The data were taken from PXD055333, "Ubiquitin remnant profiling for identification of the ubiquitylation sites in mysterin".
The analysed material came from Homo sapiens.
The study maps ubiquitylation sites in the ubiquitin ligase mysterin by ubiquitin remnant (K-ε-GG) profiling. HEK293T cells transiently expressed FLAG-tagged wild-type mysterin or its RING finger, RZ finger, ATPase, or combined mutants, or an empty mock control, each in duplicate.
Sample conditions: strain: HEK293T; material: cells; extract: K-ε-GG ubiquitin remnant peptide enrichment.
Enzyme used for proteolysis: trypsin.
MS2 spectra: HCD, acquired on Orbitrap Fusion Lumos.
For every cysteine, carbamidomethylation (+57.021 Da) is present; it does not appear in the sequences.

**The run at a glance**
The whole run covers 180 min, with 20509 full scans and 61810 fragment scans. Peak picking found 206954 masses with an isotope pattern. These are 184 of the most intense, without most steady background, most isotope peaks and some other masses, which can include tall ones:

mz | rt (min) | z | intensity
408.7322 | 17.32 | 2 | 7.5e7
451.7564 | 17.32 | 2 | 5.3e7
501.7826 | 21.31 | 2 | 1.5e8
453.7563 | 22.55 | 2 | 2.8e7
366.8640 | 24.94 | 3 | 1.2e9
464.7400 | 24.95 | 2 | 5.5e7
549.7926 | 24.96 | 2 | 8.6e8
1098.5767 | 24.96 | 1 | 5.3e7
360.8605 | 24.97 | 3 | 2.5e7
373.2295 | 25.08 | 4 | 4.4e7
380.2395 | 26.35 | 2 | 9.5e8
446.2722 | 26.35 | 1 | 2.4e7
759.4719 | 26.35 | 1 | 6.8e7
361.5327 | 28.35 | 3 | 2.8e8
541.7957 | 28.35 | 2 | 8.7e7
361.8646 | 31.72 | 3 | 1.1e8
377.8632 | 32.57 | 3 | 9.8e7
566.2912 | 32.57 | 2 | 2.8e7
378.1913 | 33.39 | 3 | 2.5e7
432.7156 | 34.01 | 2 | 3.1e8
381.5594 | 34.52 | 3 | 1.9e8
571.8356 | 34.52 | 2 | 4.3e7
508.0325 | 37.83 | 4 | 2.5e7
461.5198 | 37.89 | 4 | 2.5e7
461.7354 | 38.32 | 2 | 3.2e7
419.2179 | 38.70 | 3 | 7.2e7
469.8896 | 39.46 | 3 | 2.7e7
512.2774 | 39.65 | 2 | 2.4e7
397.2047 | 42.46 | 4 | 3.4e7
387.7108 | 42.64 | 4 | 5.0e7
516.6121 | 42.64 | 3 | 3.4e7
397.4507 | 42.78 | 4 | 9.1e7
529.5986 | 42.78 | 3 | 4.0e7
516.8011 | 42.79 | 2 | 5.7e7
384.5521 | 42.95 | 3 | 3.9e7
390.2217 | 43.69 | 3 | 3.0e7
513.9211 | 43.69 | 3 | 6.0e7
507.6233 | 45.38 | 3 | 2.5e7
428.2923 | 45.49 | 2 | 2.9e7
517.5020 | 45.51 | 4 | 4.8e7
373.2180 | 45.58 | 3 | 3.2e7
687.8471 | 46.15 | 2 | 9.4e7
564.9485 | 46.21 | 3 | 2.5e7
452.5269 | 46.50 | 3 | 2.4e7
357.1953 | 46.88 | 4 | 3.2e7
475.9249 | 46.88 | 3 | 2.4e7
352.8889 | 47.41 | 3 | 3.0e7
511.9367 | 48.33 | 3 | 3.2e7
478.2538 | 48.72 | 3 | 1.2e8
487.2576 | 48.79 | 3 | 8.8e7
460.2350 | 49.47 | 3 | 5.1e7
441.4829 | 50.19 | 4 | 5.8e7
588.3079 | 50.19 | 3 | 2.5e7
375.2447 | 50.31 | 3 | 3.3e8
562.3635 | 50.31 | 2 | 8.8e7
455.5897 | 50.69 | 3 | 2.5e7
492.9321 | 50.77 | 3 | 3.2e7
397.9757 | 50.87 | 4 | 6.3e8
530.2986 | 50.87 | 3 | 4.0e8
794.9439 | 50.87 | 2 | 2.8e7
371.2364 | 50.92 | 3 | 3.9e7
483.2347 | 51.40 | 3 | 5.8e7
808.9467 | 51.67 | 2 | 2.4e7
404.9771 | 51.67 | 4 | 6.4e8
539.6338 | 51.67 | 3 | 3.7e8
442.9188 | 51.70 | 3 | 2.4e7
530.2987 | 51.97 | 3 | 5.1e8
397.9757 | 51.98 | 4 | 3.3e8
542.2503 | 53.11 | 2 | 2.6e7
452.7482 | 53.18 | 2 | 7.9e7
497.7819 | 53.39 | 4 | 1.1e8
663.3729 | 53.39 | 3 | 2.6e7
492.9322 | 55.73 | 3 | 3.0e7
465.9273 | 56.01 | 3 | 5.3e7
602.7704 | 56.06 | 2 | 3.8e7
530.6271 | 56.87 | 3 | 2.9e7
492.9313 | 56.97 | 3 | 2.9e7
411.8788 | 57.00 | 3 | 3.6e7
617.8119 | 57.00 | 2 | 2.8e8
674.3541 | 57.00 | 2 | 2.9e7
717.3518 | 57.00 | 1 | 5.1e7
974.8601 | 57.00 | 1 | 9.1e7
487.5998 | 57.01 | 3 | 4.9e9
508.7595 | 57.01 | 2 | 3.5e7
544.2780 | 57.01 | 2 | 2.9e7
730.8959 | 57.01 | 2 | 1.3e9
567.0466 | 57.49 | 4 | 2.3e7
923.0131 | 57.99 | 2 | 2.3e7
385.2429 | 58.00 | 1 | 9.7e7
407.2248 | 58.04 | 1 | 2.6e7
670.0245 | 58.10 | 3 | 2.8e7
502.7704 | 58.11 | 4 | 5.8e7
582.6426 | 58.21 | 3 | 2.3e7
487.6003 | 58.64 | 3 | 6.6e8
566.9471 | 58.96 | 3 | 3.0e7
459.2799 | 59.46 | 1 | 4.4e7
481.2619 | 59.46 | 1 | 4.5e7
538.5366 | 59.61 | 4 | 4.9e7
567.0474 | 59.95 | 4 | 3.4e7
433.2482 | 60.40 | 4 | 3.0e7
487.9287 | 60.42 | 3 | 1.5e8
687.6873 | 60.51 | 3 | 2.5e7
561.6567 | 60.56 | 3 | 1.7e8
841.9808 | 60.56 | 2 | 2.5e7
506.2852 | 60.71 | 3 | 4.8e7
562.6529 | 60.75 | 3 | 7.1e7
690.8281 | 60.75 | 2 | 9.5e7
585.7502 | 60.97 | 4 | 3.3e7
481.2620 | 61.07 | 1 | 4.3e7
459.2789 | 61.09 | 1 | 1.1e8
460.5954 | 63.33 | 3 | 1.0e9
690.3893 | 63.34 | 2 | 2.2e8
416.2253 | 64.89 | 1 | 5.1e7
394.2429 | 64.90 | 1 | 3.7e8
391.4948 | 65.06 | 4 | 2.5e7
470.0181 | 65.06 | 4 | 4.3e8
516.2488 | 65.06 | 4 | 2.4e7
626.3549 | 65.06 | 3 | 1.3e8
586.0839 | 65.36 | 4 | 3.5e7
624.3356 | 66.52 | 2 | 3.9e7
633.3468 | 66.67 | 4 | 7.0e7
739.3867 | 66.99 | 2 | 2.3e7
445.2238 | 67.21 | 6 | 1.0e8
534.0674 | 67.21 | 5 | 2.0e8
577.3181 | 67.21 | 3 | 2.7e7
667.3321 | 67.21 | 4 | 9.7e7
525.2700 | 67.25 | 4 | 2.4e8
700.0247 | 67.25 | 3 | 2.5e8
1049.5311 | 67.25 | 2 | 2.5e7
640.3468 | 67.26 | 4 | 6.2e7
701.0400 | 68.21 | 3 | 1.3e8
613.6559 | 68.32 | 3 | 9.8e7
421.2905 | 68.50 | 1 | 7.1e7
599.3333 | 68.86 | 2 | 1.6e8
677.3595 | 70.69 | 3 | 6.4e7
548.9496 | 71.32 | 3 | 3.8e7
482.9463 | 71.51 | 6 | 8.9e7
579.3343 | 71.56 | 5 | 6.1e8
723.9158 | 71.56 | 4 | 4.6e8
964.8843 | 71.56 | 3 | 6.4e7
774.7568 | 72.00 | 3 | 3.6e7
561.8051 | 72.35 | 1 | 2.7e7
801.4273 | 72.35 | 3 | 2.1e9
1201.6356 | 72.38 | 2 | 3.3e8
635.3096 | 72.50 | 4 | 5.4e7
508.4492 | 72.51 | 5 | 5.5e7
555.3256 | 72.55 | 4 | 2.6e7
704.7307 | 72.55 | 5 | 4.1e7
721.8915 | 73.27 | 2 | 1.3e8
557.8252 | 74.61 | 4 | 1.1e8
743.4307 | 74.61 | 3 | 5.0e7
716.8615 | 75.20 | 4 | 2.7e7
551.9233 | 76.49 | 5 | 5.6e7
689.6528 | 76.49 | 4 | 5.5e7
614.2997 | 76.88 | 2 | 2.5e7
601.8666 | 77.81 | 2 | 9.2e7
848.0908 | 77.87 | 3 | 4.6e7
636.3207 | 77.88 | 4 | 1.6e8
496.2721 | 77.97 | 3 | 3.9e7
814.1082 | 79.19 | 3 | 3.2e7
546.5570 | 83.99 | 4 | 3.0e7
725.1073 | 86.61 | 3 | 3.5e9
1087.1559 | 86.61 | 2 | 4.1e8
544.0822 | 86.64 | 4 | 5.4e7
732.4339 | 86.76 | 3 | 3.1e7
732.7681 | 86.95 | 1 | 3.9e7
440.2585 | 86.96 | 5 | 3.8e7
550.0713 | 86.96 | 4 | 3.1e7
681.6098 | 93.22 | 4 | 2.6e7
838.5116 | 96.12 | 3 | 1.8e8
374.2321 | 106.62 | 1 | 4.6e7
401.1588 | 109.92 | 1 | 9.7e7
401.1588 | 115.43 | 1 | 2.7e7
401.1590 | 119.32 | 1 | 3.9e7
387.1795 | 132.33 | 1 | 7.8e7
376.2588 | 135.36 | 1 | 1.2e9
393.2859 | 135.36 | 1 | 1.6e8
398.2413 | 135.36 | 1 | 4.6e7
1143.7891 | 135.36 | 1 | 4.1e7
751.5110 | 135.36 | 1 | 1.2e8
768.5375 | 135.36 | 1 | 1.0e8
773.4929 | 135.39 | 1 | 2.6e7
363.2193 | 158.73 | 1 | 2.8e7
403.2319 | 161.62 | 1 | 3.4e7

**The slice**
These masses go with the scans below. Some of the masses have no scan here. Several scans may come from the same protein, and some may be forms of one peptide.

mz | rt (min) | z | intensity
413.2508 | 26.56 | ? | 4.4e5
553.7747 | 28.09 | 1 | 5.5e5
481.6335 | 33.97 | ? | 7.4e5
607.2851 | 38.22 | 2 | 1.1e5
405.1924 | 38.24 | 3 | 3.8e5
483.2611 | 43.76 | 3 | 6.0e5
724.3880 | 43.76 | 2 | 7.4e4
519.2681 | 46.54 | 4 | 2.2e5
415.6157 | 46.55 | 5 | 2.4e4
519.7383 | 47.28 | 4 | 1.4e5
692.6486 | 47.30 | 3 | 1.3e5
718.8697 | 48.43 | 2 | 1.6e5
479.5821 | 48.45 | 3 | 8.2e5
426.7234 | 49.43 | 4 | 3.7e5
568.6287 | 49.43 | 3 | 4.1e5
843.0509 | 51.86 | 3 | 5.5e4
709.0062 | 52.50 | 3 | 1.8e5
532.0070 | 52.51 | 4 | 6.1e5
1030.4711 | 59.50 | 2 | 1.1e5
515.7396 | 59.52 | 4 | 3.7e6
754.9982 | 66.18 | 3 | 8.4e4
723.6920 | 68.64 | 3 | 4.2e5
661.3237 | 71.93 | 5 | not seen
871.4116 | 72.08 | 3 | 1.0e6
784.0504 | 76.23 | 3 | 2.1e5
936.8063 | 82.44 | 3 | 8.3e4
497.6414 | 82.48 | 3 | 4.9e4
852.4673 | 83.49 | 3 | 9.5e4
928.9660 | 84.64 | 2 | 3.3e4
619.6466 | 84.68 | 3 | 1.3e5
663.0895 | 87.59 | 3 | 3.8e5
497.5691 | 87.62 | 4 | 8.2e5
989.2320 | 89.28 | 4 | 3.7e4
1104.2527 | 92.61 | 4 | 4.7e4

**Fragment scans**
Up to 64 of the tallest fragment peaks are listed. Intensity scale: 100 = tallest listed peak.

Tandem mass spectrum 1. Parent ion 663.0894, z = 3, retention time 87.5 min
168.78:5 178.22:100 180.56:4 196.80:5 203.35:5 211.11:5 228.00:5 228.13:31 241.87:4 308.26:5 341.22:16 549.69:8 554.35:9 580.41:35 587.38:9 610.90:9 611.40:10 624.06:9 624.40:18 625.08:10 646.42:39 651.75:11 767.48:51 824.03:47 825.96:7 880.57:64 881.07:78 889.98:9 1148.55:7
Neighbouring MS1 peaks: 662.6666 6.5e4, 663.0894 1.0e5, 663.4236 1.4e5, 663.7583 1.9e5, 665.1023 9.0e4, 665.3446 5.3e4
Ion assignments: 880.57 = b_7 | 767.48 = b_6 | 824.03 = y_14^2+ | 646.42 = y_12^2+ | 228.13 = b_2 | 341.22 = b_3 | 611.40 = y_11^2+ iso1 | 587.38 = y_15^3+ | 554.35 = y_10^2+ | 610.90 = y_11^2+ | 549.69 = y_14^3+ | 211.11 = b_2-NH3
Candidate: VQLIK[GG]ALLALPIRPATR (prob. 90%)
Protein: Retrotransposon Gag-like protein 8C (RTL8C, A6ZKI3)

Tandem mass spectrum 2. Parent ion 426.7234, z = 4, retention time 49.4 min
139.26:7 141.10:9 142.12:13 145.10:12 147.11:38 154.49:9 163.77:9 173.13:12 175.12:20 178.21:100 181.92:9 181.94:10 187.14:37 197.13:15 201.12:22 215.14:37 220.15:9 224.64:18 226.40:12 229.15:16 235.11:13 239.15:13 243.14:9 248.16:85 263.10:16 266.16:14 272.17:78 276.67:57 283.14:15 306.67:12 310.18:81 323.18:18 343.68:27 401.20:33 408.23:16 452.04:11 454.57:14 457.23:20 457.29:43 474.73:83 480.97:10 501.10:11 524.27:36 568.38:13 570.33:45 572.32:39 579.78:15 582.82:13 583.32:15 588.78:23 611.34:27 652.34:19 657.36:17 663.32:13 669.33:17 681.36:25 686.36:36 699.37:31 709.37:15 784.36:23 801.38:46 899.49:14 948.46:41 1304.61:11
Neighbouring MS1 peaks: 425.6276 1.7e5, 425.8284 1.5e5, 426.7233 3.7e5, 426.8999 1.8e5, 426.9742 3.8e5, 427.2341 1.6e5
Ion assignments: 474.73 = y_8^2+ | 272.17 = y_2 | 801.38 = y_7 | 457.29 = y_4 | 948.46 = y_8 | 572.32 = y_5 | 187.14 = a_2 | 215.14 = b_2 | 686.36 = y_6 | 524.27 = y_9^2+ | 401.20 = y_7^2+ | 343.68 = y_6^2+ | 784.36 = y_7-NH3 | 588.78 = y_10^2+ | 175.12 = y_1 | 657.36 = b_5 | 669.33 = y_6-NH3 | 229.15 = y_4^2+ | 263.10 = int(FD) | 579.78 = y_10-H2O^2+ | 197.13 = b_2-H2O | 1304.61 = b_11
Candidate: LTAK[GG]EVFDNDGKPR (prob. 99%)
Protein: Isoform 2 of Protein phosphatase 3 catalytic subunit alpha (PPP3CA, Q08209-2) (or a close relative)

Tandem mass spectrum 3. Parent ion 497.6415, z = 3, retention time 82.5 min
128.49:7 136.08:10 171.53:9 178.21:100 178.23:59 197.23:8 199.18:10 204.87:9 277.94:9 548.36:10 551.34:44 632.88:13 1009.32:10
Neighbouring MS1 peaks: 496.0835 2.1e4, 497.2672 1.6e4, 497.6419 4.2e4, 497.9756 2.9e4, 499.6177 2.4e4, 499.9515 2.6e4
Ion assignments: 551.34 = y_8^2+ | 632.88 = y_9^2+ | 136.08 = Y immonium | 199.18 = a_2 | 548.36 = y_4
Candidate: ILYPK[GG]TLFLLR (prob. 90%)
Protein: Isoform 2 of Protein phosphatase 3 catalytic subunit alpha (PPP3CA, Q08209-2) (or a close relative)

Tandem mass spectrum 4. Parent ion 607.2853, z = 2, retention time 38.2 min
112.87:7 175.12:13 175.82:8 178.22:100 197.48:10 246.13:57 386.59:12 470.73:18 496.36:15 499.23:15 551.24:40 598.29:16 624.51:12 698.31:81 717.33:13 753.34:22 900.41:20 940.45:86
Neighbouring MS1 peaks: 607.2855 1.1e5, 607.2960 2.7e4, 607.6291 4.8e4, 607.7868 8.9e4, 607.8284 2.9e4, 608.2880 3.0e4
Ion assignments: 940.45 = y_7 | 698.31 = y_6 | 246.13 = a_2 | 551.24 = y_5 | 470.73 = y_7^2+ | 598.29 = precursor-H2O^2+ | 499.23 = b_3-NH3 | 175.12 = y_1
Candidate: CIK[GG]FSSSDR (prob. 99%)
Protein: Transcription elongation regulator 1 (TCERG1, O14776)

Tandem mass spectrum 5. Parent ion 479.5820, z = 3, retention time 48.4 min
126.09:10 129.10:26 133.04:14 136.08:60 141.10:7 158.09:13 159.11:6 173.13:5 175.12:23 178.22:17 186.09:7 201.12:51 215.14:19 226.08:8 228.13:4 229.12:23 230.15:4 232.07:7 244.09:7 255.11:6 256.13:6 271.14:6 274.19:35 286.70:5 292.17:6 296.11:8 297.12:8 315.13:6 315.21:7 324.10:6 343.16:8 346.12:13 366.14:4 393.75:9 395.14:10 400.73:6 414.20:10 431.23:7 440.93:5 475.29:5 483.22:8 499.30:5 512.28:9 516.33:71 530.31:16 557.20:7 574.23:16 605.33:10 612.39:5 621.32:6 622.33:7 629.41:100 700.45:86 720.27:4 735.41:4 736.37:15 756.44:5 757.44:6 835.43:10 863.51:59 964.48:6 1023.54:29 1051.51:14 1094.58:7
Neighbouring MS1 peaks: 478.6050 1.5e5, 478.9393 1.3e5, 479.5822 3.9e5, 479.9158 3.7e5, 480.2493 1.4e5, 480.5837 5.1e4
Ion assignments: 629.41 = y_4 | 700.45 = y_5 | 516.33 = y_3 | 136.08 = Y immonium | 863.51 = y_6 | 201.12 = a_2 | 274.19 = y_2 | 1023.54 = y_7 | 175.12 = y_1 | 229.12 = b_2 | 574.23 = b_5 | 133.04 = C(cam) immonium | 158.09 = y_1-NH3 | 346.12 = int(NAC) | 414.20 = b_4 | 395.14 = int(ACY) | 512.28 = y_7^2+ | 296.11 = int(CY-CO) | 343.16 = b_3 | 226.08 = int(EN-H2O) | 297.12 = int(ENA-H2O) | 1094.58 = y_8 | 186.09 = int(NA) | 557.20 = b_5-NH3 | 315.21 = y_4^2+ | 244.09 = int(EN) | 232.07 = int(AC) | 315.13 = int(ENA) | 324.10 = int(CY) | 612.39 = y_4-NH3 | 499.30 = y_3-NH3 | 720.27 = b_6-NH3
Candidate: VENACYALK[GG]VR (prob. 99%)
Protein: Translin-associated protein X (TSNAX, Q99598)

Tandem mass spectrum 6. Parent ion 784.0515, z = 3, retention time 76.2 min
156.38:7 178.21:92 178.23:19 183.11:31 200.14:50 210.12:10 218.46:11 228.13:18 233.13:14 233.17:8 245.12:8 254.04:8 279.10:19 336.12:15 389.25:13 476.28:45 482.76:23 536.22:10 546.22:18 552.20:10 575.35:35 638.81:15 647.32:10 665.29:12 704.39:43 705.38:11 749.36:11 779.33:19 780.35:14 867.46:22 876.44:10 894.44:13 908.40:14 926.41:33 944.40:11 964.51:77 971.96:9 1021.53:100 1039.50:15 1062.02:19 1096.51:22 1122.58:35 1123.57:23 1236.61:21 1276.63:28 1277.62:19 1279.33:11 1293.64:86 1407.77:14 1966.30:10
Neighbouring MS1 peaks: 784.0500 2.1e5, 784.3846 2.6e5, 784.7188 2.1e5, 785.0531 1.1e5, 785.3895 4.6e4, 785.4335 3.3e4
Ion assignments: 1021.53 = y_8 | 1293.64 = y_11 | 964.51 = y_7 | 200.14 = a_2 | 476.28 = y_3 | 704.39 = y_5 | 575.35 = y_4 | 1122.58 = y_9 | 926.41 = b_8-H2O | 1276.63 = y_11-NH3 | 482.76 = y_7^2+ | 1096.51 = b_10-H2O | 867.46 = y_6 | 1236.61 = y_10 | 1062.02 = y_18^2+ | 279.10 = int(YD) | 779.33 = b_7-H2O | 228.13 = b_2 | 546.22 = b_5-NH3 | 638.81 = y_11-NH3^2+ | 1039.50 = b_9-H2O | 389.25 = y_2 | 894.44 = y_15^2+ | 944.40 = b_8 | 647.32 = y_11^2+ | 210.12 = b_2-H2O | 971.96 = y_17-NH3^2+
Candidate: QVYDGFSFIGNTGPYEVSK[GG]K (prob. 98%)
Protein: Translin-associated protein X (TSNAX, Q99598)

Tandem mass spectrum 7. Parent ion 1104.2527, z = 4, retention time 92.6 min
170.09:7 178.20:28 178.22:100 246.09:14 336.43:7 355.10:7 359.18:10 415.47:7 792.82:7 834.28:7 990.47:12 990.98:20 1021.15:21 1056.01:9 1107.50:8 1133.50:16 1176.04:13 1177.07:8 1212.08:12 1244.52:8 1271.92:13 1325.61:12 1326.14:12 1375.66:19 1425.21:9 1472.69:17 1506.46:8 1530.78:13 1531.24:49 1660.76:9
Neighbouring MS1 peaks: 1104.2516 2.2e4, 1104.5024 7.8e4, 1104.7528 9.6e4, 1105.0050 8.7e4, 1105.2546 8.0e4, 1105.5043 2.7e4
Ion assignments: 990.98 = y_16^2+ iso1 | 1375.66 = y_11 | 1472.69 = y_12 | 1133.50 = y_9 | 246.09 = b_2 | 1176.04 = y_18^2+ | 1325.61 = y_21^2+ | 990.47 = y_16^2+ | 359.18 = b_3 | 1244.52 = y_10-H2O
Candidate: NMIENSMFEEEPDVVDLAK[GG]EPCLHPLEPDEVEYEPR (prob. 60%); else something else (prob. 40%)
Protein: Leucyl-cystinyl aminopeptidase (LNPEP, Q9UIQ6), if the peptide is right

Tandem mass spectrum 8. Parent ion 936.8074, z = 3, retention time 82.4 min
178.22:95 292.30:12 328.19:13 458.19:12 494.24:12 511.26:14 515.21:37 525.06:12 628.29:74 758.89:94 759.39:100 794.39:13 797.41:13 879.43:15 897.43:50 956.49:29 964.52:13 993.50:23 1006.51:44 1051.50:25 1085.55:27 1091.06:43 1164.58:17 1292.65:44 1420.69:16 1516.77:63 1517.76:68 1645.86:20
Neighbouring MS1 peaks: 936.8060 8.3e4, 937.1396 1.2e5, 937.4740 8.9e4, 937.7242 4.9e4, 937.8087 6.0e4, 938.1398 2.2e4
Ion assignments: 759.39 = y_12^2+ iso1 | 758.89 = y_12^2+ | 628.29 = b_5 | 1517.76 = y_12 iso1 | 1516.77 = y_12 | 897.43 = b_8 | 1006.51 = y_8 | 1292.65 = b_13 | 1091.06 = y_20^2+ | 515.21 = b_4 | 956.49 = y_17^2+ | 1051.50 = b_10 | 1164.58 = b_11 | 879.43 = b_8-H2O | 511.26 = int(PGNK[GG]) | 458.19 = b_3
Candidate: [Acetyl]-MFHGIPATPGIGAPGNK[GG]PELYEEVK (prob. 90%)
Protein: Vacuolar protein sorting-associated protein 28 homolog (VPS28, Q9UK41)

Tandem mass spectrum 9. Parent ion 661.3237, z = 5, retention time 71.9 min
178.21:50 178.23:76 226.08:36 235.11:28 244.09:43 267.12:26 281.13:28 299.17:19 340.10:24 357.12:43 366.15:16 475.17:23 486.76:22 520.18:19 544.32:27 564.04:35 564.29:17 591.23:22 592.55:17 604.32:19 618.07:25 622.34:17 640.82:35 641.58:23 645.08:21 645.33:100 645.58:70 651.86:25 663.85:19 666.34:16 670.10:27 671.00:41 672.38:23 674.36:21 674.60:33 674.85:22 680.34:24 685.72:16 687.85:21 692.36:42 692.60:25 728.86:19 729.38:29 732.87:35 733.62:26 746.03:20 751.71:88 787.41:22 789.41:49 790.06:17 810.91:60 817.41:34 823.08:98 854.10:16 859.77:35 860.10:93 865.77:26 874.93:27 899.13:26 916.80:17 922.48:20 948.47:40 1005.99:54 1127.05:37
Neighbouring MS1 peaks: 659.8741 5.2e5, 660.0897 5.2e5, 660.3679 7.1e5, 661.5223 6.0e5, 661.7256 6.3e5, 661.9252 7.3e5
Ion assignments: 823.08 = y_20^3+ | 751.71 = y_18^3+ | 810.91 = y_14^2+ | 1005.99 = y_17^2+ | 789.41 = y_19^3+ | 357.12 = b_3-H2O | 244.09 = b_2 | 671.00 = y_17^3+ | 948.47 = y_16^2+ | 1127.05 = y_18^2+ | 226.08 = b_2-H2O | 729.38 = y_13^2+ | 544.32 = y_5 | 874.93 = y_15^2+ | 865.77 = y_21^3+ | 672.38 = y_6 | 486.76 = y_9^2+ | 787.41 = y_7 | 591.23 = b_5-H2O | 922.48 = y_23^3+ | 520.18 = b_4-H2O | 299.17 = int(AVQ) | 622.34 = y_11^2+ | 366.15 = int(MYA)
Candidate: ENMYAVQTLK[GG]DFQYVDRDGKDQGVNVR (prob. 99%)
Protein: Epsin-1 (EPN1, Q9Y6I3)

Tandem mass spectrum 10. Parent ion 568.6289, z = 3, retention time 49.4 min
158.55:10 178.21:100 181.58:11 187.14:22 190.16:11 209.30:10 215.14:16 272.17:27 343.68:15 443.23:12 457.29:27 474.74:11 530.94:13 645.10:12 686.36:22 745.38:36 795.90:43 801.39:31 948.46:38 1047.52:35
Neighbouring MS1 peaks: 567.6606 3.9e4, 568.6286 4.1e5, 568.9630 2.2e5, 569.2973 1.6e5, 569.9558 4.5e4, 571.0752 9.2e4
Same neutral mass as scan 2, in a different charge state and at about the same time. Shared peaks include that scan's b_2, y_2, y_4, y_6, y_6^2+, y_7, y_8 and y_8^2+.
Ion assignments: 795.90 = y_13^2+ | 948.46 = y_8 | 745.38 = y_12^2+ | 1047.52 = y_9 | 801.39 = y_7 | 272.17 = y_2 | 457.29 = y_4 | 686.36 = y_6 | 187.14 = a_2 | 215.14 = b_2 | 343.68 = y_6^2+ | 530.94 = y_13^3+ | 443.23 = int(AK[GG]E) | 474.74 = y_8^2+
Candidate: LTAK[GG]EVFDNDGKPR (prob. 99%)
Protein: Isoform 2 of Protein phosphatase 3 catalytic subunit alpha (PPP3CA, Q08209-2) (or a close relative)

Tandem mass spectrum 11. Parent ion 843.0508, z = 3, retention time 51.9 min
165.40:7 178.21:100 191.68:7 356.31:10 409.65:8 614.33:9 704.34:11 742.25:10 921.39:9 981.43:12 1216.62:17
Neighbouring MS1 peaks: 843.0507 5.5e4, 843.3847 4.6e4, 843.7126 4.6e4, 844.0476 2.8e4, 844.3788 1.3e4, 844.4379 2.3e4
Ion assignments: 921.39 = y_8 | 614.33 = b_5
Candidate: SAK[GG]NVAAYTEQEEADSQGCVQK (prob. 60%); else something else (prob. 40%)
Protein: Golgin subfamily A member 4 (GOLGA4, Q13439), if the peptide is right

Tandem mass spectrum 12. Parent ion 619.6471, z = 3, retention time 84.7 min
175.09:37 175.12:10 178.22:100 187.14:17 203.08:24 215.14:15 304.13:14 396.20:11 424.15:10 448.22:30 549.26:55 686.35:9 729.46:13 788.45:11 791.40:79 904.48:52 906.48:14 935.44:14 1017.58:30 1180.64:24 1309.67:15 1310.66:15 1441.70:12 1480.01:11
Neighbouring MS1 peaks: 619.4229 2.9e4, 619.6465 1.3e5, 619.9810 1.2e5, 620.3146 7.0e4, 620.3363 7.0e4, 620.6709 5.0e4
Ion assignments: 791.40 = y_6 | 549.26 = y_5 | 904.48 = y_7 | 175.09 = a_2 | 1017.58 = y_8 | 448.22 = y_4 | 1180.64 = y_9 | 203.08 = b_2 | 187.14 = int(TL-CO) | 1309.67 = y_10 | 215.14 = int(TL) | 935.44 = b_8-H2O | 304.13 = b_3 | 396.20 = y_6^2+ | 175.12 = y_1
Candidate: AMTLMEYLIK[GG]TGSER (prob. 99%)
Protein: Epsin-1 (EPN1, Q9Y6I3)

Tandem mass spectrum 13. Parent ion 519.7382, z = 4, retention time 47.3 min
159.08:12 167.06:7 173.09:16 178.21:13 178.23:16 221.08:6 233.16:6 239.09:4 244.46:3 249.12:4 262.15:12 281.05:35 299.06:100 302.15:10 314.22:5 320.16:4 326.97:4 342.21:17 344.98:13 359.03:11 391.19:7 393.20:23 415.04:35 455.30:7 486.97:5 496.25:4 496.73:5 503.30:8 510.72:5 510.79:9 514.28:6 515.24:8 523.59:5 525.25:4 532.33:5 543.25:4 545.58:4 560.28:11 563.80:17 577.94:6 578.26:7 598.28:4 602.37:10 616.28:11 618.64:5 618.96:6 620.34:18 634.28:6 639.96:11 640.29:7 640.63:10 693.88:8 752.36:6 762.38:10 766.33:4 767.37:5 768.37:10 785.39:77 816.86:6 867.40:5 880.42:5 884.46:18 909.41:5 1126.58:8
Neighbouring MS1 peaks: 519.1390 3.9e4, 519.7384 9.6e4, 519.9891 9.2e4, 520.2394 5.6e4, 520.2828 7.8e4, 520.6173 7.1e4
Ion assignments: 159.08 = b_2 | 262.15 = y_2 | 639.96 = y_15^3+ | 616.28 = y_14^3+ | 762.38 = y_5 | 515.24 = precursor-H2O^4+ | 391.19 = y_3 | 816.86 = y_12^2+ | 577.94 = y_13^3+ | 510.72 = y_7-H2O^2+ | 909.41 = y_6 | 766.33 = y_11^2+
Candidate: GTADVTHDLQEM[Oxidation]K[GG]EESR (prob. 90%)
Protein: Solute carrier family 2, facilitated glucose transporter member 1 (SLC2A1, P11166)

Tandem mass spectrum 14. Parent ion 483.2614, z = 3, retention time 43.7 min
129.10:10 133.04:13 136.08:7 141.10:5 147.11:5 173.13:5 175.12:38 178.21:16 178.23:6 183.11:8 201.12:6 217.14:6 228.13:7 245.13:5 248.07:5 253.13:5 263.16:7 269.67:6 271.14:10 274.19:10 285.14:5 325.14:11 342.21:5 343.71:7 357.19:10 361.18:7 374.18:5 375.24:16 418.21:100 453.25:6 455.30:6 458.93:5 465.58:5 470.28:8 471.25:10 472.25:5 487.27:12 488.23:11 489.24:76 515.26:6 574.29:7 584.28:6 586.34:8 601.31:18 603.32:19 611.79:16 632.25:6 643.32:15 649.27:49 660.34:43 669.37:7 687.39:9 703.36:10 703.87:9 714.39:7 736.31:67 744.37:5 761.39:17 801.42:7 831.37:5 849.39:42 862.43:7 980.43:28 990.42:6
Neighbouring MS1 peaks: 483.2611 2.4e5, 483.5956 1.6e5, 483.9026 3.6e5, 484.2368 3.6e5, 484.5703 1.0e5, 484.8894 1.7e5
Ion assignments: 660.34 = y_6 | 175.12 = y_1 | 603.32 = y_5 | 761.39 = y_7 | 375.24 = y_3 | 643.32 = y_6-NH3 | 487.27 = int(K[GG]LM) | 488.23 = y_9-H2O^2+ | 274.19 = y_2 | 471.25 = b_8-H2O^2+ | 687.39 = b_5 | 586.34 = b_4 | 862.43 = y_8 | 669.37 = b_5-H2O | 455.30 = b_3 | 744.37 = y_7-NH3 | 472.25 = y_4-NH3 | 342.21 = b_2
Candidate: VK[GG]LMTTGNNTVR (prob. 99%)
Protein: Ubiquitin-conjugating enzyme E2 Z (UBE2Z, Q9H832)

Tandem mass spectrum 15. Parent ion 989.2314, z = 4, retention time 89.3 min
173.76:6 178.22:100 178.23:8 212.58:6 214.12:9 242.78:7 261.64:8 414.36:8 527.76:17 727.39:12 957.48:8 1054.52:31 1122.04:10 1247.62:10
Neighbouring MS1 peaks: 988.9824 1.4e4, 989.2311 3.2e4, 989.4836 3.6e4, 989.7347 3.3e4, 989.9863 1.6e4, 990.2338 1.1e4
Ion assignments: 1054.52 = y_8 | 527.76 = y_8^2+ | 727.39 = y_5 | 214.12 = b_2 | 957.48 = y_7
Candidate: NVYATTVGTPYK[GG]GGNLYHTDVSLFGEPTEFEYLR via the M+1 peak (prob. 60%); else something else (prob. 40%)
Protein: Golgin subfamily A member 4 (GOLGA4, Q13439), if the peptide is right

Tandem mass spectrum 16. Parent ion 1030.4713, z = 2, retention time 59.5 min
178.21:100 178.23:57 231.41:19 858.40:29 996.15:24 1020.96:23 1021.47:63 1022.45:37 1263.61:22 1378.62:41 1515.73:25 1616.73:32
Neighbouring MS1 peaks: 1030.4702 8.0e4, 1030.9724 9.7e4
Ion assignments: 1021.47 = precursor-H2O^2+ | 1378.62 = y_10 | 1022.45 = y_7 | 1616.73 = y_12 | 858.40 = y_13^2+ | 1263.61 = y_9
Candidate: GTADVTHDLQEMK[GG]EESR (prob. 90%)
Protein: Solute carrier family 2, facilitated glucose transporter member 1 (SLC2A1, P11166)

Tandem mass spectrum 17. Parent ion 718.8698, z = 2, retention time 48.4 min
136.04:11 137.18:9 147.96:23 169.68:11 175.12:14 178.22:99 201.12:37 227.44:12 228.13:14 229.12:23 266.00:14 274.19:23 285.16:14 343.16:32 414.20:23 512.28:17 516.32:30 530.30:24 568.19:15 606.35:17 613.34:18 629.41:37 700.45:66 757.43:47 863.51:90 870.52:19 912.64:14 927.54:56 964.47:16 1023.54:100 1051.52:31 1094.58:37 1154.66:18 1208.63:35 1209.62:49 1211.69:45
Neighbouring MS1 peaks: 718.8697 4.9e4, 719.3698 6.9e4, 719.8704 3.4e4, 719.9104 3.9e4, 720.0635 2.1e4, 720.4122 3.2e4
The same neutral mass as scan 5, in a different charge state and at about the same time. Shared peaks include that scan's y_2, y_3, y_4, y_5, y_6, y_7, y_7^2+ and y_8.
Ion assignments: 1023.54 = y_7 | 863.51 = y_6 | 700.45 = y_5 | 1209.62 = y_9 iso1 | 1094.58 = y_8 | 629.41 = y_4 | 201.12 = a_2 | 1208.63 = y_9 | 343.16 = b_3 | 516.32 = y_3 | 274.19 = y_2 | 414.20 = b_4 | 229.12 = b_2 | 512.28 = y_7^2+ | 175.12 = y_1
Candidate: VENACYALK[GG]VR (prob. 99%)
Protein: Translin-associated protein X (TSNAX, Q99598)

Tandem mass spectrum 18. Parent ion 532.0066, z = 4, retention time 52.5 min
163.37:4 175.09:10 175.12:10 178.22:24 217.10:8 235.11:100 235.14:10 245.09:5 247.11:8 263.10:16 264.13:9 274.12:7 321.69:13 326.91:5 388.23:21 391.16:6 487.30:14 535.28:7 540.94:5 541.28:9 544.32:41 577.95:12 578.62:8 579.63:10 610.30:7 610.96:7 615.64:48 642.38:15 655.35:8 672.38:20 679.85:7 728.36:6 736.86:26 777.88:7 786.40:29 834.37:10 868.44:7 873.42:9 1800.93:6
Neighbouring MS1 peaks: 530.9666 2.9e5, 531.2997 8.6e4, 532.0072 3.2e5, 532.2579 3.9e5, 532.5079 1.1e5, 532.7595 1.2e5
Ion assignments: 235.11 = a_2 | 544.32 = y_5 | 786.40 = y_13^2+ | 736.86 = y_12^2+ | 388.23 = y_3 | 672.38 = y_6 | 263.10 = b_2 | 487.30 = y_4 | 175.12 = y_1 | 655.35 = y_6-NH3 | 535.28 = y_9-NH3^2+ | 777.88 = y_13-NH3^2+ | 391.16 = b_3 | 245.09 = b_2-H2O
Candidate: DFQYVDRDGK[GG]DQGVNVR (prob. 99%)
Protein: Epsin-1 (EPN1, Q9Y6I3)

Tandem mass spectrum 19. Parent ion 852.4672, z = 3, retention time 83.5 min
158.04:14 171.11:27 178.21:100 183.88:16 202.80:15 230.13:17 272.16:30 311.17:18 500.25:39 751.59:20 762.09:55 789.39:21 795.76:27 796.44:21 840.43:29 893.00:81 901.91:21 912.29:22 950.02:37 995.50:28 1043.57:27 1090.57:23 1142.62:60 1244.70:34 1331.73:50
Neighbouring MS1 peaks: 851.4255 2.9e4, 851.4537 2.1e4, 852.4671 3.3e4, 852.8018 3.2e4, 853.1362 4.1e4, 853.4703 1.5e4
Ion assignments: 893.00 = y_17^2+ | 1142.62 = y_22^2+ | 762.09 = y_22^3+ | 1331.73 = y_12 | 1244.70 = y_11 | 272.16 = b_3 | 1043.57 = y_20^2+ | 171.11 = b_2
Candidate: GLTPTGMLPSGVLSGGKQTLQSAIK[GG] (prob. 85%); else GLTPTGMLPSGVLSGGK[GG]QTLQSAIK (prob. 5%)
Too few site-determining ions to place the modification firmly.
Protein: Isoform 2 of Protein phosphatase 3 catalytic subunit alpha (PPP3CA, Q08209-2)

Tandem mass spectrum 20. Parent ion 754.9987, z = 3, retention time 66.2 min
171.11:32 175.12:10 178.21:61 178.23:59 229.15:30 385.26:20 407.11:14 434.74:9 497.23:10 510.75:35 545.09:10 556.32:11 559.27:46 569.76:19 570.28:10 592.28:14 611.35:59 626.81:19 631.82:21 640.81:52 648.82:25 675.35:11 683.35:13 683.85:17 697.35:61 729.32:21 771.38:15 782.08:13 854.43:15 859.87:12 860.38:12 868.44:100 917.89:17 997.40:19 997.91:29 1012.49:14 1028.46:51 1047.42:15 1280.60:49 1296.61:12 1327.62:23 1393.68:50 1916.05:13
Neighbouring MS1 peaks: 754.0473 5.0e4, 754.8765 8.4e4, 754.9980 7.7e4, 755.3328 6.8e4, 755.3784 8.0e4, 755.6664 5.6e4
Ion assignments: 868.44 = y_7 | 611.35 = y_5 | 1028.46 = y_8 | 171.11 = b_2 | 997.91 = y_15^2+ iso1 | 1327.62 = y_10 | 385.26 = y_3 | 997.40 = y_15^2+ | 771.38 = y_6 | 407.11 = int(CDM) | 175.12 = y_1
Candidate: VAVCDMMEGK[GG]CPCPEPLR (prob. 99%)
Protein: Ubiquitin-conjugating enzyme E2 Z (UBE2Z, Q9H832)

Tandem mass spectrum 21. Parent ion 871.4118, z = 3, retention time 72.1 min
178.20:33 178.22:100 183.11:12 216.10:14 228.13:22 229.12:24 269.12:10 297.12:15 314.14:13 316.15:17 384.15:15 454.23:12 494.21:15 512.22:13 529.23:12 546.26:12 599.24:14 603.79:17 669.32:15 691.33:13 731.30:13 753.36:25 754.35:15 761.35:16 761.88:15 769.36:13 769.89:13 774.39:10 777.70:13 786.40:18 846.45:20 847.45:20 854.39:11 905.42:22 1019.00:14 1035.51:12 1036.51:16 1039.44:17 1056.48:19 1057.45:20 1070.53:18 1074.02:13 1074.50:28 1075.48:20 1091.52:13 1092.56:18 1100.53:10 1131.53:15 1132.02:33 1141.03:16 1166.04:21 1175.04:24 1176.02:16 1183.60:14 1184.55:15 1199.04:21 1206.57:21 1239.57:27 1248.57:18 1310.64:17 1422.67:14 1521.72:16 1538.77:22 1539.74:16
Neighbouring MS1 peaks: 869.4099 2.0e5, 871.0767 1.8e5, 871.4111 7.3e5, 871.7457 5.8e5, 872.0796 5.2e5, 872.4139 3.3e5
Ion assignments: 1132.02 = b_21-NH3^2+ | 1074.50 = b_10 | 1239.57 = b_23-NH3^2+ | 753.36 = int(PEELFH) | 229.12 = y_2-NH3 | 1175.04 = b_22-H2O^2+ | 905.42 = b_16-NH3^2+ | 1538.77 = y_14 | 228.13 = y_2-H2O | 1057.45 = b_10-NH3 | 1056.48 = b_10-H2O | 786.40 = y_8 | 1070.53 = y_10 | 316.15 = y_3-NH3 | 761.35 = y_14-NH3^2+ | 1521.72 = y_14-NH3 | 1141.03 = y_20-H2O^2+ | 384.15 = b_5-NH3 | 297.12 = b_4-NH3 | 1131.53 = b_21-H2O^2+ | 216.10 = int(SQ) | 1183.60 = y_11 | 599.24 = b_7-NH3 | 1019.00 = b_18^2+ | 731.30 = b_8 | 769.36 = y_8-NH3 | 769.89 = y_14^2+ | 1074.02 = b_20-H2O^2+ | 314.14 = b_4 | 529.23 = b_6 | 546.26 = int(SDK[GG]T)
Candidate: QGGASQSDK[GG]TPEELFHPLGADSQV (prob. 90%)
Protein: Solute carrier family 2, facilitated glucose transporter member 1 (SLC2A1, P11166)

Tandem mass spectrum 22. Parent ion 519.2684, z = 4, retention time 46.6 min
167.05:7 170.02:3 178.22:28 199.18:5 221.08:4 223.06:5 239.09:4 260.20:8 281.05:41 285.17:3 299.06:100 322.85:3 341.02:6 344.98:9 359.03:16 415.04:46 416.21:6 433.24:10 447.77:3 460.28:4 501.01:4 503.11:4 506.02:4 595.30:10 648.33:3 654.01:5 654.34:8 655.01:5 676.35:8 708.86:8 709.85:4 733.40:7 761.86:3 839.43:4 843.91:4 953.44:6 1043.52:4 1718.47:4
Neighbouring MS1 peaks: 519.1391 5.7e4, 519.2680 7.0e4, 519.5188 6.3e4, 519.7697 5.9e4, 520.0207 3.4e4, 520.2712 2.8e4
Ion assignments: 595.30 = y_10^2+ | 708.86 = y_12^2+ | 260.20 = y_2 | 676.35 = y_6 | 416.21 = b_3 | 953.44 = y_8 | 460.28 = y_4 | 839.43 = y_7 | 285.17 = b_2
Candidate: RQMK[GG]NIVHNYSEAEIK (prob. 90%)
Protein: Epsin-1 (EPN1, Q9Y6I3)

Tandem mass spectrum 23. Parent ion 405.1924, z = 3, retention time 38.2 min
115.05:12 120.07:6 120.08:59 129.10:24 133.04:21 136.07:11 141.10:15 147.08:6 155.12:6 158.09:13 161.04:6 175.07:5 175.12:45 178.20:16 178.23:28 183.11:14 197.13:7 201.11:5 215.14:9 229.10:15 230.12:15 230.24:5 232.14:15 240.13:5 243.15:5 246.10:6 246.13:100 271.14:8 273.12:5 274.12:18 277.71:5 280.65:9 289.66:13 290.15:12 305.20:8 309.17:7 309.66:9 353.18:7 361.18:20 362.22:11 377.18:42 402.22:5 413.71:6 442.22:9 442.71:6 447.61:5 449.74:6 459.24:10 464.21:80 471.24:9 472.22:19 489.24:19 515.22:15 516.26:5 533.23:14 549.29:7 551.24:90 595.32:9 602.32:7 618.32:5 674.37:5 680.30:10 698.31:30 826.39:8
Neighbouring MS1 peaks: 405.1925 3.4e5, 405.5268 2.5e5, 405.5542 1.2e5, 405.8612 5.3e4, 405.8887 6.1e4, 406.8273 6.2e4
Same neutral mass as scan 4, at another charge and at about the same time. The peaks in common include scan 4's y_1, y_5 and y_6.
Ion assignments: 246.13 = a_2 | 551.24 = y_5 | 464.21 = y_4 | 120.08 = F immonium | 175.12 = y_1 | 377.18 = y_3 | 698.31 = y_6 | 133.04 = a_1 | 274.12 = b_2 | 533.23 = y_5-H2O | 158.09 = y_1-NH3 | 290.15 = y_2 | 680.30 = y_6-H2O | 147.08 = int(SS-CO) | 175.07 = int(SS) | 516.26 = b_3 | 273.12 = y_2-NH3
Candidate: CIK[GG]FSSSDR (prob. 99%)
Protein: Transcription elongation regulator 1 (TCERG1, O14776)

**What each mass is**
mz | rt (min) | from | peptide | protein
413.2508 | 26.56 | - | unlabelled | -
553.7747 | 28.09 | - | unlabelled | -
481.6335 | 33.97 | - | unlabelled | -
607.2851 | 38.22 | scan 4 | CIK[GG]FSSSDR | TCERG1
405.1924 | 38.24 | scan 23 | CIK[GG]FSSSDR | TCERG1
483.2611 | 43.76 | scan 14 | VK[GG]LMTTGNNTVR | UBE2Z
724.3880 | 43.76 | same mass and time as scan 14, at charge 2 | VK[GG]LMTTGNNTVR | UBE2Z
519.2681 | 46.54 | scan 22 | RQMK[GG]NIVHNYSEAEIK | EPN1
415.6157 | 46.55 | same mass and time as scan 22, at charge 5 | RQMK[GG]NIVHNYSEAEIK | EPN1
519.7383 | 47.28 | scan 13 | GTADVTHDLQEM[Oxidation]K[GG]EESR | SLC2A1
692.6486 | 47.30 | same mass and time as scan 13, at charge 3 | GTADVTHDLQEM[Oxidation]K[GG]EESR | SLC2A1
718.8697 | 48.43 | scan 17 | VENACYALK[GG]VR | TSNAX
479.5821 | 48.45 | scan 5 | VENACYALK[GG]VR | TSNAX
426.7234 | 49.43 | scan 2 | LTAK[GG]EVFDNDGKPR | PPP3CA (or a close relative)
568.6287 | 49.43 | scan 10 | LTAK[GG]EVFDNDGKPR | PPP3CA (or a close relative)
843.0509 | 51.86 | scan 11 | SAK[GG]NVAAYTEQEEADSQGCVQK (uncertain) | GOLGA4, if the peptide is right
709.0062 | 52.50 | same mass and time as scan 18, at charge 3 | DFQYVDRDGK[GG]DQGVNVR | EPN1
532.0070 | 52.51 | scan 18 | DFQYVDRDGK[GG]DQGVNVR | EPN1
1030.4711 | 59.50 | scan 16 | GTADVTHDLQEMK[GG]EESR | SLC2A1
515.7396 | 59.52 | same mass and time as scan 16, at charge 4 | GTADVTHDLQEMK[GG]EESR | SLC2A1
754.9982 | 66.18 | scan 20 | VAVCDMMEGK[GG]CPCPEPLR | UBE2Z
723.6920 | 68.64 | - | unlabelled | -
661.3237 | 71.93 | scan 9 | ENMYAVQTLK[GG]DFQYVDRDGKDQGVNVR | EPN1
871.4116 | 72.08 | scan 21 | QGGASQSDK[GG]TPEELFHPLGADSQV | SLC2A1
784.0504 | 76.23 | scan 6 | QVYDGFSFIGNTGPYEVSK[GG]K | TSNAX
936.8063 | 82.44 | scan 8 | [Acetyl]-MFHGIPATPGIGAPGNK[GG]PELYEEVK | VPS28
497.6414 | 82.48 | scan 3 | ILYPK[GG]TLFLLR | PPP3CA (or a close relative)
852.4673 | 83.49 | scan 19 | GLTPTGMLPSGVLSGGKQTLQSAIK[GG] (site uncertain) | PPP3CA
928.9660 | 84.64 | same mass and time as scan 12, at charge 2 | AMTLMEYLIK[GG]TGSER | EPN1
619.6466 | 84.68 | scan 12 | AMTLMEYLIK[GG]TGSER | EPN1
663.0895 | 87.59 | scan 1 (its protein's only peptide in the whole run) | VQLIK[GG]ALLALPIRPATR | RTL8C (rests on one peptide)
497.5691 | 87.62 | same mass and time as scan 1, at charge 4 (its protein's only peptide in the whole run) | VQLIK[GG]ALLALPIRPATR | RTL8C (rests on one peptide)
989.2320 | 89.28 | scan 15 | NVYATTVGTPYK[GG]GGNLYHTDVSLFGEPTEFEYLR via the M+1 peak (uncertain) | GOLGA4, if the peptide is right
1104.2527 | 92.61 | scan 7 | NMIENSMFEEEPDVVDLAK[GG]EPCLHPLEPDEVEYEPR (uncertain) | LNPEP, if the peptide is right

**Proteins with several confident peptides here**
- Scans 2, 3, 10 and 19: 3 peptides of Isoform 2 of Protein phosphatase 3 catalytic subunit alpha (PPP3CA, Q08209-2). These scans cover residues 29-42, 138-148 and 425-449 of its 511 residues. 2 of the peptides could also come from a close relative.
- Scans 5, 6 and 17: 2 peptides of Translin-associated protein X (TSNAX, Q99598). These scans cover residues 223-242 and 253-263 of its 290 residues.
- Scans 9, 12, 18 and 22: 4 peptides of Epsin-1 (EPN1, Q9Y6I3). These scans cover residues 8-23, 77-91 and 98-124 of its 576 residues.
- Scans 13, 16 and 21: 2 peptides of Solute carrier family 2, facilitated glucose transporter member 1 (SLC2A1, P11166). These scans cover residues 233-249 and 469-492 of its 492 residues.
- Scans 14 and 20: 2 peptides of Ubiquitin-conjugating enzyme E2 Z (UBE2Z, Q9H832). These scans cover residues 165-176 and 251-268 of its 354 residues.